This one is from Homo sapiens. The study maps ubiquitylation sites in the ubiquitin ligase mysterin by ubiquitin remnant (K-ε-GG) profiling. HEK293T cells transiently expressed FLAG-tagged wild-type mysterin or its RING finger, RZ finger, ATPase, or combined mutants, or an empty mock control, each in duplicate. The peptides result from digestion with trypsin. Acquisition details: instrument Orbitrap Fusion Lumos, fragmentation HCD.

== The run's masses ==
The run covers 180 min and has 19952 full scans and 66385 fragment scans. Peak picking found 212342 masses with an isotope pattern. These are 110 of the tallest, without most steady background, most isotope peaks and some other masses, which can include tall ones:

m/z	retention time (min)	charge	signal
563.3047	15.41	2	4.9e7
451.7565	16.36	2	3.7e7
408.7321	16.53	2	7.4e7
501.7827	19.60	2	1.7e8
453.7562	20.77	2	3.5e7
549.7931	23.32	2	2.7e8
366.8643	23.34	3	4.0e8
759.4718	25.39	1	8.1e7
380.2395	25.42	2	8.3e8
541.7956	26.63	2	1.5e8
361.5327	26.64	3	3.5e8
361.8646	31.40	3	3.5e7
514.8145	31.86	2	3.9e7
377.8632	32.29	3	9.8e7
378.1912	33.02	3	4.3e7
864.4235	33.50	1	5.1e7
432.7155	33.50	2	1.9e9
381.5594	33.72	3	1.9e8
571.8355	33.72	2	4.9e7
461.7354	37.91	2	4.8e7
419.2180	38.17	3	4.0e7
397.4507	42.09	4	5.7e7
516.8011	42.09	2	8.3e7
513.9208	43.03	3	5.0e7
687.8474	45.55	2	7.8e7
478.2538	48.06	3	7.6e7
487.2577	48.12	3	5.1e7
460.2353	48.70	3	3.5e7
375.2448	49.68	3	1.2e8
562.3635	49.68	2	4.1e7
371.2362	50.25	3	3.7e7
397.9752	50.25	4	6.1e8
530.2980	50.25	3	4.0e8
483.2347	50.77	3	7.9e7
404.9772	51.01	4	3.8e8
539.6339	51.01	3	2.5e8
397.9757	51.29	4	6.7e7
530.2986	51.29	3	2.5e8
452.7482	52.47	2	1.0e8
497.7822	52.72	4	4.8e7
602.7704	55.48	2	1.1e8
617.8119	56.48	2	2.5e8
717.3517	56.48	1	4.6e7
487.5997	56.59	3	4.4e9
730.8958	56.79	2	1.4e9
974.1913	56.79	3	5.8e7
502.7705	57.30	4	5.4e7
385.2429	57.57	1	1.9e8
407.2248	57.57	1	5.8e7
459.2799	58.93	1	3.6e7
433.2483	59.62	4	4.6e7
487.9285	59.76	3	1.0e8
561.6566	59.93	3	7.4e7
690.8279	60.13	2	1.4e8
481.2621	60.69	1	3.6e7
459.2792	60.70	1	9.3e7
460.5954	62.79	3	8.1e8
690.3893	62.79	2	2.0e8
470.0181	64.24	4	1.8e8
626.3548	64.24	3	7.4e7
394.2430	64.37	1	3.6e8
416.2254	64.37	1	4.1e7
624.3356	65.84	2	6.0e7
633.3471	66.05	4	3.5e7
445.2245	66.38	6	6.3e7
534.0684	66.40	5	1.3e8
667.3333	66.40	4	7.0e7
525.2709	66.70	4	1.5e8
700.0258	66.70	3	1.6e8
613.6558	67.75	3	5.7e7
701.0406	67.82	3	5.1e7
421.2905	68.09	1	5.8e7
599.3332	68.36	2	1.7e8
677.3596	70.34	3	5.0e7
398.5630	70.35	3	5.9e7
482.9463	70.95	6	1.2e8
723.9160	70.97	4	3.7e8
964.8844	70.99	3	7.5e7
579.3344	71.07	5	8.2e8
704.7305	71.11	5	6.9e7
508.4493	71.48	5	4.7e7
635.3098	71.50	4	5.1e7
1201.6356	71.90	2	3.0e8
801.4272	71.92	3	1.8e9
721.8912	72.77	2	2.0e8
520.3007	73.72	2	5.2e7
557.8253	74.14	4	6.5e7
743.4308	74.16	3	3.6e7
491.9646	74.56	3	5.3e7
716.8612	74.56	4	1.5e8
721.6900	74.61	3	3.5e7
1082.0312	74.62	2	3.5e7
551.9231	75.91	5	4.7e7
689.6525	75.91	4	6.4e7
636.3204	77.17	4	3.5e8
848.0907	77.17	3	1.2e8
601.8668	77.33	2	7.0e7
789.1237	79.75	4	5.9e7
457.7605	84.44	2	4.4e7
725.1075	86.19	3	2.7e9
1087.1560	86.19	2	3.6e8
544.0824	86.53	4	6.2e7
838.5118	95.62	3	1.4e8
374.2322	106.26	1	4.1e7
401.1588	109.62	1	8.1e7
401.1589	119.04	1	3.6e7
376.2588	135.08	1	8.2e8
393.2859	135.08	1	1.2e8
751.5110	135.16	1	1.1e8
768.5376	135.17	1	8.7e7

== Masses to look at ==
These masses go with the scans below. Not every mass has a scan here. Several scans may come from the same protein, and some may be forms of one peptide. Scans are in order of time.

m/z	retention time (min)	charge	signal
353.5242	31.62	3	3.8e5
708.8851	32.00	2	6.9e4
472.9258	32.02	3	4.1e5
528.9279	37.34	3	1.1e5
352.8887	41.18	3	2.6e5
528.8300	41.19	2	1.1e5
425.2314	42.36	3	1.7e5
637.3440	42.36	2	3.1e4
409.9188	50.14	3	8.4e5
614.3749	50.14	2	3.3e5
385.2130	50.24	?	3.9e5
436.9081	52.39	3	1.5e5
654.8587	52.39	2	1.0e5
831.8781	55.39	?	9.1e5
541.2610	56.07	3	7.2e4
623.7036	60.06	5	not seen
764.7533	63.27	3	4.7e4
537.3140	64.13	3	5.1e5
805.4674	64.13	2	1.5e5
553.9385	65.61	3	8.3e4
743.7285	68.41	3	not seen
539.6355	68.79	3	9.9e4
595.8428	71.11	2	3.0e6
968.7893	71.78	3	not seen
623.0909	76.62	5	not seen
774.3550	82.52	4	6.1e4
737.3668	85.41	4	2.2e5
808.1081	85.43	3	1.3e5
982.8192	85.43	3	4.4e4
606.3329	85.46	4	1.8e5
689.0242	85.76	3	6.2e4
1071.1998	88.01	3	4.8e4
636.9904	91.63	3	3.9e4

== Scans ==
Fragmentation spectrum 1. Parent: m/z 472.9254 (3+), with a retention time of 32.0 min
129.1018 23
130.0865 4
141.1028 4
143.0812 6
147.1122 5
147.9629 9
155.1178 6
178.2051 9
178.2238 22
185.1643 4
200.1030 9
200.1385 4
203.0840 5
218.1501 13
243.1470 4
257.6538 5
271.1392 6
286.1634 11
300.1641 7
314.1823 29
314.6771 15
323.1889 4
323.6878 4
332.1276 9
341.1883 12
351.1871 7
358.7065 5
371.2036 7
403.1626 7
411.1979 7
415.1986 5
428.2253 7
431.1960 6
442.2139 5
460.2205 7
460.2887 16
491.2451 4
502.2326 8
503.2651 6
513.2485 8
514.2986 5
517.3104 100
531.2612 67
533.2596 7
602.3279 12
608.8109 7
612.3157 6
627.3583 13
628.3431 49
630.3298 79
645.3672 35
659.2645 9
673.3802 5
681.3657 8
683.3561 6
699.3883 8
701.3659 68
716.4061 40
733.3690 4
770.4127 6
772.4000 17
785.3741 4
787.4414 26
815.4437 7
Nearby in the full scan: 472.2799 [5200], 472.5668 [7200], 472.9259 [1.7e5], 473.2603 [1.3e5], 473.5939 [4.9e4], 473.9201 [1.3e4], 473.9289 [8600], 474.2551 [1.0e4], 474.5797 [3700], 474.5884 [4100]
Interpreted peaks: y1 +K (147.1122), y2 +A (218.1501), y3 +K[GG] (460.2887), y4 +G (517.3104), y5 +Q (645.3672), y5++ (323.1889), y6 +A (716.4061), y6++ (358.7065), y7 +A (787.4414), b2 +KA (200.1385), b4 +ME (460.2205), b5 +A (531.2612), b6 +V (630.3298), b7 +A (701.3659), b7++ (351.1871), b8 +A (772.4000), y1-H2O (129.1018), y1-NH3 (130.0865), y5-NH3 (628.3431), y5-NH3++ (314.6771), y6-NH3 (699.3883), y7-NH3 (770.4127), b4-H2O (442.2139), b5-H2O (513.2485), b6-H2O (612.3157), b7-H2O (683.3561), a5 (503.2651), internal AA (143.0812), internal AQ (200.1030), internal AM (203.0840), internal AAQ (271.1392), internal K[GG]A (314.1823), internal AME (332.1276), internal GK[GG]A (371.2036), internal AMEA (403.1626), internal QGK[GG] (428.2253), internal MEAV (431.1960)
Peptide call: KAMEAVAAQGK[GG]AK
Probability correct: 0.99

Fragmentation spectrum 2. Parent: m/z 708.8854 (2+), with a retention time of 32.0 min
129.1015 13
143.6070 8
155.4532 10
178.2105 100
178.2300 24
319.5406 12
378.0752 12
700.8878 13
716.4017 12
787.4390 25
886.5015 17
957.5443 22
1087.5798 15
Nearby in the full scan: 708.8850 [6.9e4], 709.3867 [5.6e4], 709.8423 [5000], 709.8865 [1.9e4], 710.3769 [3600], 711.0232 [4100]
Interpreted peaks: y6 (716.4017), y7 +A (787.4390), y8 +V (886.5015), y9 +A (957.5443), y1-H2O (129.1015)
Peptide call: KAMEAVAAQGK[GG]AK
Probability correct: 0.85
Alternative assignments: KAMEAVAAQGKAK[GG] (prob. 0.05)
Same sequence; the site is what is uncertain.

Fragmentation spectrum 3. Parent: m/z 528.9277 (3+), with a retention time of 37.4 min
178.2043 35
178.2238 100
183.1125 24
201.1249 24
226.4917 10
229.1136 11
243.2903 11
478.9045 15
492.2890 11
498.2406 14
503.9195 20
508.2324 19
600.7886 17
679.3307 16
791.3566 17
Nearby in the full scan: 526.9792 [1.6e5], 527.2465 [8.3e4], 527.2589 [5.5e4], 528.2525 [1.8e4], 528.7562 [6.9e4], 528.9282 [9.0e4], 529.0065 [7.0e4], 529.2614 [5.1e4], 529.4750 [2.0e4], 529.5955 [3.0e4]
Interpreted peaks: y7 (791.3566), y9++ +SH (508.2324), a2 (201.1249)
Peptide call: EVVK[GG]SHSPEEMAK
Probability correct: 0.60

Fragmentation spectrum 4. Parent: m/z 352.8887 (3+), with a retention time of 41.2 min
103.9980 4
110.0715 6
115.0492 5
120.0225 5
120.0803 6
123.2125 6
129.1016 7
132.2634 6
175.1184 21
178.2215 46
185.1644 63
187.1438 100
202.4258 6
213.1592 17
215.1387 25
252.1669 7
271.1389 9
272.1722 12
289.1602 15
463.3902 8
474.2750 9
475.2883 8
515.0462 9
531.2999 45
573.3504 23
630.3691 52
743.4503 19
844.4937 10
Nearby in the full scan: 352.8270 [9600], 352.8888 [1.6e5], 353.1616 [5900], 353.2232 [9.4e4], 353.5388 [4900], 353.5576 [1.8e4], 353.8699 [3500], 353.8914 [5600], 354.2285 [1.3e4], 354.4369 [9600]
Interpreted peaks: y1 +R (175.1184), y2 +N (289.1602), y3 +K[GG] (531.2999), y4 +V (630.3691), y5 +L (743.4503), y6 +T (844.4937), b2 +VI (213.1592), a2 (185.1644), internal IT-CO (187.1438), internal IT (215.1387)
Peptide call: VITLVK[GG]NR
Probability correct: 0.99

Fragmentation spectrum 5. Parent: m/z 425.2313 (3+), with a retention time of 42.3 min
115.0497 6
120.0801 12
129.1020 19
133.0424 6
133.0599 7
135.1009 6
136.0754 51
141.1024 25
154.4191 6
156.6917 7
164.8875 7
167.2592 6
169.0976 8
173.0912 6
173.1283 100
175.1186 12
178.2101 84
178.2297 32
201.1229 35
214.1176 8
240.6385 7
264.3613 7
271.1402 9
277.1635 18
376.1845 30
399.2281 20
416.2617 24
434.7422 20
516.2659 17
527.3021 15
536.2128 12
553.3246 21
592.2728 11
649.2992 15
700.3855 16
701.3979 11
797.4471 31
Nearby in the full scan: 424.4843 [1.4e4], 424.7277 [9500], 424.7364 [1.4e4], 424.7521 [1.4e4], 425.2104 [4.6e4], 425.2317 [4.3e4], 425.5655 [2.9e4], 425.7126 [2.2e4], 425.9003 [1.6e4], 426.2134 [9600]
Interpreted peaks: y1 +R (175.1186), y3 +QL (416.2617), y4 +H (553.3246), y4++ (277.1635), y5 +F (700.3855), y6 +P (797.4471), y6++ (399.2281), y7++ +A (434.7422), imm(F) (120.0801), imm(Y) (136.0754)
Peptide call: YK[GG]APFHQLR
Probability correct: 0.99

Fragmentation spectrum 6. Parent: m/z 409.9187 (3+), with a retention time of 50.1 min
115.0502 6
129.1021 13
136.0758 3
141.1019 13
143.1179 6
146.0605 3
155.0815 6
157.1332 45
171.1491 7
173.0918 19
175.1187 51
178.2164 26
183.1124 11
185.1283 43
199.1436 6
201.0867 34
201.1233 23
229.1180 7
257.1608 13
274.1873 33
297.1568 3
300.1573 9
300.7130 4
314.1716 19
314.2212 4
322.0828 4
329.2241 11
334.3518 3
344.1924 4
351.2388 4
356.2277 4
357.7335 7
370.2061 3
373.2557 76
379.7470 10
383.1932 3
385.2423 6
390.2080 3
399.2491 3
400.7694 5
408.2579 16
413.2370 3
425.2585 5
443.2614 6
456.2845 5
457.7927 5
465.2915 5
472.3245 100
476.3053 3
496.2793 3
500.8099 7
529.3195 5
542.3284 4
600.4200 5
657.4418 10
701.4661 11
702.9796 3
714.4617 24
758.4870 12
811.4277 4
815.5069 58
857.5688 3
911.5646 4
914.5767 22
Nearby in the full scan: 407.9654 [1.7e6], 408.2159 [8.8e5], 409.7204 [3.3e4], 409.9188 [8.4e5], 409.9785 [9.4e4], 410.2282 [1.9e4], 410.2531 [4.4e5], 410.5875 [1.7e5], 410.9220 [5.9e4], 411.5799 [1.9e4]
Interpreted peaks: y1 +R (175.1187), y2 +V (274.1873), y3 +V (373.2557), y4 +V (472.3245), y5 +K[GG] (714.4617), y5++ (357.7335), y6 +T (815.5069), y6++ (408.2579), y7 +V (914.5767), y7++ (457.7927), b2 +LA (185.1283), b3 +E (314.1716), b4 +V (413.2370), y2-NH3 (257.1608), y3-NH3 (356.2277), y6-H2O++ (399.2491), b5-H2O (496.2793), b6-NH3++ (370.2061), a2 (157.1332), a4 (385.2423), internal VV-CO (171.1491), internal AE-CO (173.0918), internal VT-H2O (183.1124), internal VV (199.1436), internal AE (201.0867), internal VT (201.1233), internal EV (229.1180), internal AEV (300.1573), internal TK[GG] (344.1924), internal VTK[GG] (443.2614), internal VTK[GG]V (542.3284)
Peptide call: LAEVTK[GG]VVVR
Probability correct: 0.99

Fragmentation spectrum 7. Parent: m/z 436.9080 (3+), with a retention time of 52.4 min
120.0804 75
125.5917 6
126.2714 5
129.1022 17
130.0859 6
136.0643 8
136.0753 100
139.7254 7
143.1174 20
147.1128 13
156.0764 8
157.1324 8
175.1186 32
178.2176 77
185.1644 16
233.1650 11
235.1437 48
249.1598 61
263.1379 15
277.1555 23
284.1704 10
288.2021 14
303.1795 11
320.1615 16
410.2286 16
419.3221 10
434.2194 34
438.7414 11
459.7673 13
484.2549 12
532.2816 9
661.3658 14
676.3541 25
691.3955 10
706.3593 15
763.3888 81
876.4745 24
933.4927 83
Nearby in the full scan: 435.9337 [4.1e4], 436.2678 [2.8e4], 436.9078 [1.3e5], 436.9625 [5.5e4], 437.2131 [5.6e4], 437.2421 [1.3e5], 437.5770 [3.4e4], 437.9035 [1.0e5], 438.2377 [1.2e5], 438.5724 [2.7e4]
Interpreted peaks: y1 +R (175.1186), y2 +Q (303.1795), y3 +M (434.2194), y4 +K[GG] (676.3541), y5 +S (763.3888), y6 +L (876.4745), y6++ (438.7414), y7 +G (933.4927), b2 +IY (277.1555), a2 (249.1598), internal YV-CO (235.1437), internal YV (263.1379), internal YVG (320.1615), imm(Y) (136.0753)
Peptide call: IYVGLSK[GG]MQR
Probability correct: 0.99

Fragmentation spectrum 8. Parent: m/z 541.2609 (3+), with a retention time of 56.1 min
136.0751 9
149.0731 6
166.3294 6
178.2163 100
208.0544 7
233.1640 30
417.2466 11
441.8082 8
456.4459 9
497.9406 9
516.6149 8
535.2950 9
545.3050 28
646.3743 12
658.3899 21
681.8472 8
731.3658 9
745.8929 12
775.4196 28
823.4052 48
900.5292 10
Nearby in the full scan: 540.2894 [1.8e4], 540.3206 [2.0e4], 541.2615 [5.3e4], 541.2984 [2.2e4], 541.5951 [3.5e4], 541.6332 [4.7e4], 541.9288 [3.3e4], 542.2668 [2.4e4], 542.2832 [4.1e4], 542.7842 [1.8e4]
Interpreted peaks: y3 +ELR (417.2466), y4 +Q (545.3050), y5 +I (658.3899), y6 +K[GG] (900.5292)
Peptide call: MQSDMEK[GG]IQELR
Probability correct: 0.90

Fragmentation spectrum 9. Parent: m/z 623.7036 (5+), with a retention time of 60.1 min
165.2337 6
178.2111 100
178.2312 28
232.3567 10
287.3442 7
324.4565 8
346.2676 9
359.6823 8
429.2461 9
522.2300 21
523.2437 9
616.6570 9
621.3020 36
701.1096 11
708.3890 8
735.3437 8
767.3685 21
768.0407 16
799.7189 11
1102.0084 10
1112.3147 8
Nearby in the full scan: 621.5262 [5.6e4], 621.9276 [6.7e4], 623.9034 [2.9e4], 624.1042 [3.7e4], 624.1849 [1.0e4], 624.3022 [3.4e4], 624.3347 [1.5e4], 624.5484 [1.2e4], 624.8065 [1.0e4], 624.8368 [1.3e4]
Interpreted peaks: y17++ (1102.0084), y18+++ +P (767.3685), y19+++ +P (799.7189), b4 (522.2300), b5 +V (621.3020), b6++ +P (359.6823)
Peptide call: RSYDVPPPPMEPDHPFYSNISK[GG]DRR
Probability correct: 0.60

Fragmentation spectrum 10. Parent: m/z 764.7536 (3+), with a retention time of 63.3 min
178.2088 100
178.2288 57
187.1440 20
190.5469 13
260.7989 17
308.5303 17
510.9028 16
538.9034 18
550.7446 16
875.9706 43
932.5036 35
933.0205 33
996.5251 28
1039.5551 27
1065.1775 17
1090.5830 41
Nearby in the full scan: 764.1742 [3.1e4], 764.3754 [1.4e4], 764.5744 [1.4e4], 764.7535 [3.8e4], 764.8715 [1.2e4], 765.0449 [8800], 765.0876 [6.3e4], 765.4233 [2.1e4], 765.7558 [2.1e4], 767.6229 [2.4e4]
Interpreted peaks: y9 (996.5251), y15++ (875.9706), y16++ +L (932.5036), y18++ +DV (1039.5551), a2 (187.1440)
Peptide call: ITDVLAK[GG]SEPKPGLPEDLQK
Probability correct: 0.45
Alternative assignments: ITDVLAKSEPK[GG]PGLPEDLQK (prob. 0.10); ITDVLAKSEPKPGLPEDLQK[GG] (prob. 0.05)
Same sequence; the site is what is uncertain.

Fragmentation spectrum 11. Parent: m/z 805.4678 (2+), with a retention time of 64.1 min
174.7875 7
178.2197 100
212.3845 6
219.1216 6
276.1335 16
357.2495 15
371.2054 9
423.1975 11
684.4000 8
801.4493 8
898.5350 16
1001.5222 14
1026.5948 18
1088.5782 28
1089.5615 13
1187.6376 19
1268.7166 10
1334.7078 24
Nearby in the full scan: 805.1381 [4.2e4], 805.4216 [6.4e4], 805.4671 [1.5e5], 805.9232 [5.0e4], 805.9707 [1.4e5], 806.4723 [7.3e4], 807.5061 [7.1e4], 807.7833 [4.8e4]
Interpreted peaks: y3 +PLK (357.2495), y9 (898.5350), y10 +Q (1026.5948), y12++ +VK[GG] (684.4000)
Peptide call: ELVK[GG]QGGLNLSPLK
Probability correct: 0.90

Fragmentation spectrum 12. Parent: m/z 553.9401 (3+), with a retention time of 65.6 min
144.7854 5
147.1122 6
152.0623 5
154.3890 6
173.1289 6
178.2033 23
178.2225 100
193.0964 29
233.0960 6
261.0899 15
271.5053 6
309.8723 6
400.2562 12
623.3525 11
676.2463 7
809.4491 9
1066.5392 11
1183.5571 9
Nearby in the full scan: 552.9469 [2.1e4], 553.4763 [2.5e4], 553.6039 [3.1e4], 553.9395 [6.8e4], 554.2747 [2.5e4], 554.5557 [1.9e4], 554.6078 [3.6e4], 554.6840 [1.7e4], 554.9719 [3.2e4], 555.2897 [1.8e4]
Interpreted peaks: y1 +K (147.1122), y4 +K[GG]SF (623.3525), y6 +SV (809.4491), y8 +EQ (1066.5392), a2 (193.0964)
Peptide call: GYMEIEQSVK[GG]SFK
Probability correct: 0.85

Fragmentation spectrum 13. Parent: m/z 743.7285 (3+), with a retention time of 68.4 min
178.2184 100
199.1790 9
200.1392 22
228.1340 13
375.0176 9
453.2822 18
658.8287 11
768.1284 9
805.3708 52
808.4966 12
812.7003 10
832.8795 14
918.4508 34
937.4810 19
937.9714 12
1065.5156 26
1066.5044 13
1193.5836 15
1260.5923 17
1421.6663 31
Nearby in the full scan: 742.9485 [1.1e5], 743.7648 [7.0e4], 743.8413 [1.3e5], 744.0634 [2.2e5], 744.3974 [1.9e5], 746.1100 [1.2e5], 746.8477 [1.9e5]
Interpreted peaks: y7 (805.3708), y8 +L (918.4508), y9 +F (1065.5156), y10 +Q (1193.5836), y12 +PM (1421.6663), y15++ +PIK[GG] (937.4810), b2 +NL (228.1340), b4 +KP (453.2822), b6 +IK[GG] (808.4966), a2 (200.1392)
Peptide call: NLKPIK[GG]PMQFLGDEETVR
Probability correct: 0.80
Alternative assignments: NLK[GG]PIKPMQFLGDEETVR (prob. 0.05)
Same sequence; the site is what is uncertain.

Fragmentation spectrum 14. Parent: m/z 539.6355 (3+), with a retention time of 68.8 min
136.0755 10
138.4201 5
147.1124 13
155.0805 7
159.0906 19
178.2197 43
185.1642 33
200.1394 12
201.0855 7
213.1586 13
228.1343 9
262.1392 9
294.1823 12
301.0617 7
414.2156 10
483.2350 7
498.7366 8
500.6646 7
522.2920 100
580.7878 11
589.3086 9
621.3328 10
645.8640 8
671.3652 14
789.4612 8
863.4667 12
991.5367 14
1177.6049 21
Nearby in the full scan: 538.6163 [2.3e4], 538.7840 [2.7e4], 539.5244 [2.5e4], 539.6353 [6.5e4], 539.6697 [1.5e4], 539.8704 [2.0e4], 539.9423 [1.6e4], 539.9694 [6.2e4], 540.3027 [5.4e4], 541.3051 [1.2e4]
Interpreted peaks: y1 +K (147.1124), y2 +F (294.1823), y5 +NNV (621.3328), y6 +K[GG] (863.4667), y7 +Q (991.5367), y8 +W (1177.6049), y8++ (589.3086), b2 +VL (213.1586), y8-NH3++ (580.7878), a2 (185.1642), internal LN-CO (200.1394), internal LN (228.1343), internal NLW (414.2156), imm(W) (159.0906)
Peptide call: VLNLWQK[GG]NNVFK
Probability correct: 0.99

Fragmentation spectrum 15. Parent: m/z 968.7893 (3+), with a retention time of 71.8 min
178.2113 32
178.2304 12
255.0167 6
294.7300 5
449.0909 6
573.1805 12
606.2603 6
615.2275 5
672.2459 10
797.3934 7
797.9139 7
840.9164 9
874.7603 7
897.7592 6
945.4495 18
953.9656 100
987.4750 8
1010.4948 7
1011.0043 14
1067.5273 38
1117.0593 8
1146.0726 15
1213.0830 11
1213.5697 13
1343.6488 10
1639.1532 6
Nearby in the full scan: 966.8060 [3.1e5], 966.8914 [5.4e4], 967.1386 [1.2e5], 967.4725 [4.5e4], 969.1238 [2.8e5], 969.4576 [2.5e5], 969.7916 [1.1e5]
Interpreted peaks: no assignments
Peptide call: no peptide assigned

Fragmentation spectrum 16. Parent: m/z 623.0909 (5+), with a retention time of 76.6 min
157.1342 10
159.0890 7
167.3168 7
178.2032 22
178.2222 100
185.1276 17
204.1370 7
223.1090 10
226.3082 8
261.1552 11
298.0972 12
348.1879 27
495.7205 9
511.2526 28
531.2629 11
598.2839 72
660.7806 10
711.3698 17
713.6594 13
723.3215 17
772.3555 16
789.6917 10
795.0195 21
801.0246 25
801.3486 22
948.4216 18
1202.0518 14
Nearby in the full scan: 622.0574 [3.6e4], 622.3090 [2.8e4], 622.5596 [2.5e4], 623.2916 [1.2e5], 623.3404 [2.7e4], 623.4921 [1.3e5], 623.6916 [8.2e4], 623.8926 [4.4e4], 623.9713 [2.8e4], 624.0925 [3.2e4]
Interpreted peaks: y2 +GK (204.1370), y3 +G (261.1552), y4 +S (348.1879), y5 +Y (511.2526), y6 +S (598.2839), y7 +L (711.3698), b2 +C[Carbamidomethyl]H (298.0972), b20+++ (801.0246)
Peptide call: C[Carbamidomethyl]HTFTFSHATFC[Carbamidomethyl]GPVRPYFSLSYSGGK
Probability correct: 0.90

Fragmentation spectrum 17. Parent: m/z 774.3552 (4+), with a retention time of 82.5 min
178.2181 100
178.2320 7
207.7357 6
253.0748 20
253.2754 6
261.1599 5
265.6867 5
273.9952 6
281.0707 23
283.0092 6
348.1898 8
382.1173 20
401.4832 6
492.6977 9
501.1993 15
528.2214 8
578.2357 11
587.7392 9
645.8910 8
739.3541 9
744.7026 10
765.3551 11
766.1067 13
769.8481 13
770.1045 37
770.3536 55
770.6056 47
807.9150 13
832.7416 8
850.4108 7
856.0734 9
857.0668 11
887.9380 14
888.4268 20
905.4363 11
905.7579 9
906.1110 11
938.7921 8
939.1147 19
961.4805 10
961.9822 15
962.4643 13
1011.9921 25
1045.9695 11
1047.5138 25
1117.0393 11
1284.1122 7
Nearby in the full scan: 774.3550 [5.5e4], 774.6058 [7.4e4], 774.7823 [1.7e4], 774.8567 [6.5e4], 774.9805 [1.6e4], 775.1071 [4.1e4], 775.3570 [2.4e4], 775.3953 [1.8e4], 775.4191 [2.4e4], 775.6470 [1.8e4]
Interpreted peaks: y3 +GGK (261.1599), y4 +S (348.1898), y15++ (807.9150), y16++ +C[Carbamidomethyl] (887.9380), y17++ +F (961.4805), y18++ +T (1011.9921), y19++ +A (1047.5138), y23+++ (856.0734), y25+++ +TF (938.7921), b2 +C[Pyro-carbamidomethyl]H (281.0707), b3 +T (382.1173), b8++ (501.1993), b10-H2O++ (578.2357), a2 (253.0748), prec-H2O++++ (769.8481), prec-NH3++++ (770.1045), prec-NH3++++ isotope (770.3536), prec-NH3++++ 2nd isotope (770.6056), y17++ isotope (961.9822)
Peptide call: C[Pyro-carbamidomethyl]HTFTFSHATFC[Carbamidomethyl]GPVRPYFSLSYSGGK
Probability correct: 0.40

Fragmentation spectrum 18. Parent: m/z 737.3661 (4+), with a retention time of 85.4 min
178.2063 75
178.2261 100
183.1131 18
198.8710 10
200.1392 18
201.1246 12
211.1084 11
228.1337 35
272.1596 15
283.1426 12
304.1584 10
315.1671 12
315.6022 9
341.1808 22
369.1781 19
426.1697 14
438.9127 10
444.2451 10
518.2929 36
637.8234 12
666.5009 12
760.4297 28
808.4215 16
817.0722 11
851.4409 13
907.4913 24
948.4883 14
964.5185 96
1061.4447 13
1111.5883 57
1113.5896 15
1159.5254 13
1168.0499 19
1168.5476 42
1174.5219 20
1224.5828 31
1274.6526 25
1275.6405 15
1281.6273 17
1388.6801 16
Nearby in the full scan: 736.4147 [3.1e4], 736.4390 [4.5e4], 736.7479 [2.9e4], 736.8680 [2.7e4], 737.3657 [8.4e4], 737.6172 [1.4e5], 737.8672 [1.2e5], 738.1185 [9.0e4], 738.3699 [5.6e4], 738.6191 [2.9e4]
Interpreted peaks: y2 +ER (304.1584), y4 +TL (518.2929), y5 +K[GG] (760.4297), y6 +F (907.4913), y7 +G (964.5185), y8 +F (1111.5883), y9 +Y (1274.6526), y9++ (637.8234), y10 +N (1388.6801), y17++ (1168.0499), y18++ +I (1224.5828), b2 +LN (228.1337), b3 +S (315.1671), y17-NH3++ (1159.5254), b2-NH3 (211.1084), b4-NH3 (369.1781), a2 (200.1392), internal SAI (272.1596), y17++ isotope (1168.5476)
Peptide call: LNSAIIYDRDFSYNYFGFK[GG]TLER
Probability correct: 0.99

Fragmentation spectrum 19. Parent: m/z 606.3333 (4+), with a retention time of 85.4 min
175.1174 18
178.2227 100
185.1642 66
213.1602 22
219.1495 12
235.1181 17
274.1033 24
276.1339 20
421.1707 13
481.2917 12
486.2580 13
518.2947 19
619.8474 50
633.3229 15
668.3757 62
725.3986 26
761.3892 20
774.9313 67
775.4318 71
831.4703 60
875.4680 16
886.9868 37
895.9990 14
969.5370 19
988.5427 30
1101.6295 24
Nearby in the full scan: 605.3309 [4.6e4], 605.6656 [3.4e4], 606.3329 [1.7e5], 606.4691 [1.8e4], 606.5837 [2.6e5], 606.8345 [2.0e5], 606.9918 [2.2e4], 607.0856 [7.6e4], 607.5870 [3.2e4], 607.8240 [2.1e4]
Interpreted peaks: y1 +R (175.1174), y4 +LTE (518.2947), y6 +K[GG]D (875.4680), y7 +L (988.5427), y8 +L (1101.6295), y9++ +H (619.8474), y10++ +P (668.3757), y11++ +N (725.3986), y12++ +V (774.9313), y13++ +I (831.4703), b2 +VL (213.1602), b5 +SGE (486.2580), b6 +F (633.3229), b7 +Q (761.3892), b15-NH3++ (886.9868), a2 (185.1642), internal PH (235.1181), internal SGE (274.1033), internal FQ (276.1339), internal SGEF (421.1707), y12++ isotope (775.4318)
Peptide call: VLSGEFQIVNPHLLK[GG]DLTER
Probability correct: 0.99

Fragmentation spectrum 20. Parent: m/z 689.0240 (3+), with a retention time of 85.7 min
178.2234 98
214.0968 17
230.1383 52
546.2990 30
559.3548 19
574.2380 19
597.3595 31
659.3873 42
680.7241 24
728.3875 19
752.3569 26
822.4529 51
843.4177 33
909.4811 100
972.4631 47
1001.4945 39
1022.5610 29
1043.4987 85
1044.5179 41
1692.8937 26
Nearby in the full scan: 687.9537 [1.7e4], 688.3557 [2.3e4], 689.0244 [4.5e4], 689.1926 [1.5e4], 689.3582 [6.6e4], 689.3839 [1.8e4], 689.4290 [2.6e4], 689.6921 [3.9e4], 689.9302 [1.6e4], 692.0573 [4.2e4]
Interpreted peaks: y3 +EK[GG]R (546.2990), y4 +L (659.3873), y5 +Y (822.4529), y6 +S (909.4811), y7 +L (1022.5610), b5 (597.3595), b6 +M (728.3875), b7 +D (843.4177), b8 +E (972.4631), b9 +A (1043.4987), internal PVMMD (574.2380)
Peptide call: RLPVMMDEALSYLEK[GG]R
Probability correct: 0.99

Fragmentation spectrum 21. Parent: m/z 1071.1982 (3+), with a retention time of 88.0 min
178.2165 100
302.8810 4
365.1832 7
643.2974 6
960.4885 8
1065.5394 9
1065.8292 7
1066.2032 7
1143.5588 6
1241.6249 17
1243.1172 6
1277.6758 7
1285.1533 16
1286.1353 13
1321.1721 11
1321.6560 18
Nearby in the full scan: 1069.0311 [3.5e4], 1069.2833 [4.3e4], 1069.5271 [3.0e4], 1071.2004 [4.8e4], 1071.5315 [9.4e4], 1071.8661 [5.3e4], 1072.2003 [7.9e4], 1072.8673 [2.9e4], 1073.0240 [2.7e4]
Interpreted peaks: y3 +SMK (365.1832), y22++ (1241.6249), y23++ +S (1285.1533), b5 (643.2974), prec-NH3+++ (1065.5394)
Peptide call: WFTHASPTLFNAGTNRPQLSSC[Carbamidomethyl]FLLSMK
Probability correct: 0.60

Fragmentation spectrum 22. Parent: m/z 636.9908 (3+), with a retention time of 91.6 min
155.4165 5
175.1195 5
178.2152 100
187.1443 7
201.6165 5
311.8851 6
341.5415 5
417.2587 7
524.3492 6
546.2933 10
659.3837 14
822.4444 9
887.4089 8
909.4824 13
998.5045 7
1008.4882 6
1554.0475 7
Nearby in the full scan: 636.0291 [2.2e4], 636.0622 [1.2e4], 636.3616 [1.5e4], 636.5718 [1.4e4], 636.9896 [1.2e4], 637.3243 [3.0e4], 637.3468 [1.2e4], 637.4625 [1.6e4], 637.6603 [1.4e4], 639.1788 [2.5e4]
Against scan 20, the neutral mass is about 156.10 Da lighter. Recurring here: that scan's y3, y4, y5 and y6. Shifted by that mass: that scan's b9 to 887.4089 (b8 here).
Interpreted peaks: y1 +R (175.1195), y2 +K[GG] (417.2587), y3 +E (546.2933), y4 +L (659.3837), y5 +Y (822.4444), y6 +S (909.4824), b8 (887.4089)
Peptide call: LPVMMDEALSYLEK[GG]R
Probability correct: 0.99

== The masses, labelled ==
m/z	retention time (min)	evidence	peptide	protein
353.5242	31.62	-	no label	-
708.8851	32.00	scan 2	KAMEAVAAQGK[GG]AK (site uncertain)	PGAM1 (or a close relative)
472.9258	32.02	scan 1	KAMEAVAAQGK[GG]AK	PGAM1 (or a close relative)
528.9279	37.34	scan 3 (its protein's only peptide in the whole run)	EVVK[GG]SHSPEEMAK (uncertain)	ABHD13, if the peptide is right (rests on one peptide)
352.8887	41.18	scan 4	VITLVK[GG]NR	ALG5
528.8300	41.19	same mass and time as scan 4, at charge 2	VITLVK[GG]NR	ALG5
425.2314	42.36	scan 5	YK[GG]APFHQLR	SMARCA5 (or a close relative)
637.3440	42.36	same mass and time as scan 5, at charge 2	YK[GG]APFHQLR	SMARCA5 (or a close relative)
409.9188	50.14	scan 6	LAEVTK[GG]VVVR	RRM1
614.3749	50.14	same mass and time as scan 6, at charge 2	LAEVTK[GG]VVVR	RRM1
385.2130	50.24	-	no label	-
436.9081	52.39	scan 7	IYVGLSK[GG]MQR	SMARCA5
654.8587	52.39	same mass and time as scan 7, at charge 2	IYVGLSK[GG]MQR	SMARCA5
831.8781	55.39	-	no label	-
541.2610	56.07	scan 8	MQSDMEK[GG]IQELR	TRIM27
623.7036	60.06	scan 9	RSYDVPPPPMEPDHPFYSNISK[GG]DRR (uncertain)	PGAM1 (or a close relative), if the peptide is right
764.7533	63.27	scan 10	ITDVLAK[GG]SEPKPGLPEDLQK (only a guess)	CMSS1, if the peptide is right
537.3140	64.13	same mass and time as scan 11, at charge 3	ELVK[GG]QGGLNLSPLK	CMSS1
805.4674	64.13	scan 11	ELVK[GG]QGGLNLSPLK	CMSS1
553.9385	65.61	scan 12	GYMEIEQSVK[GG]SFK	KCT2 (or a close relative)
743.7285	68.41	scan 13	NLKPIK[GG]PMQFLGDEETVR (site uncertain)	PGAM1
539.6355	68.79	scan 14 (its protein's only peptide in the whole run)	VLNLWQK[GG]NNVFK	SCAF8 (rests on one peptide)
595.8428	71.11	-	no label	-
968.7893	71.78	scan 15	no label	-
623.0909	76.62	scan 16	C[Carbamidomethyl]HTFTFSHATFC[Carbamidomethyl]GPVRPYFSLSYSGGK	TRIM27
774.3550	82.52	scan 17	C[Pyro-carbamidomethyl]HTFTFSHATFC[Carbamidomethyl]GPVRPYFSLSYSGGK (only a guess)	TRIM27, if the peptide is right
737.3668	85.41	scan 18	LNSAIIYDRDFSYNYFGFK[GG]TLER	RRM1
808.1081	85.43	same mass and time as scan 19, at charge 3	VLSGEFQIVNPHLLK[GG]DLTER	RRM1
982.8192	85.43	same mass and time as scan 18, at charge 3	LNSAIIYDRDFSYNYFGFK[GG]TLER	RRM1
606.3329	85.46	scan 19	VLSGEFQIVNPHLLK[GG]DLTER	RRM1
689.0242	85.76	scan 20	RLPVMMDEALSYLEK[GG]R	ALG5
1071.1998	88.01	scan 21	WFTHASPTLFNAGTNRPQLSSC[Carbamidomethyl]FLLSMK (uncertain)	RRM1, if the peptide is right
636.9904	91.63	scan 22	LPVMMDEALSYLEK[GG]R	ALG5

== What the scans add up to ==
- Scans 1, 2 and 13: 2 peptides of Phosphoglycerate mutase 1 (PGAM1, P18669). These scans cover residues 223-253 of its 254 residues. 1 of the peptides could also come from a close relative. Scan 9 may belong here too.
- Scans 4, 20 and 22: 3 peptides of Dolichyl-phosphate beta-glucosyltransferase (ALG5, Q9Y673). These scans cover residues 79-94 and 134-141 of its 324 residues.
- Scans 5 and 7: 2 peptides of SWI/SNF-related matrix-associated actin-dependent regulator of chromatin subfamily A member 5 (SMARCA5, O60264). These scans cover residues 412-421 and 928-936 of its 1052 residues. 1 of the peptides could also come from a close relative.
- Scans 6, 18 and 19: 3 peptides of Ribonucleoside-diphosphate reductase large subunit (RRM1, P23921). These scans cover residues 131-153, 466-475 and 629-648 of its 792 residues. Scan 21 may belong here too.
- Scans 8 and 16: 2 peptides of Zinc finger protein RFP (TRIM27, P14373). These scans cover residues 298-309 and 456-482 of its 513 residues. Scan 17 may belong here too.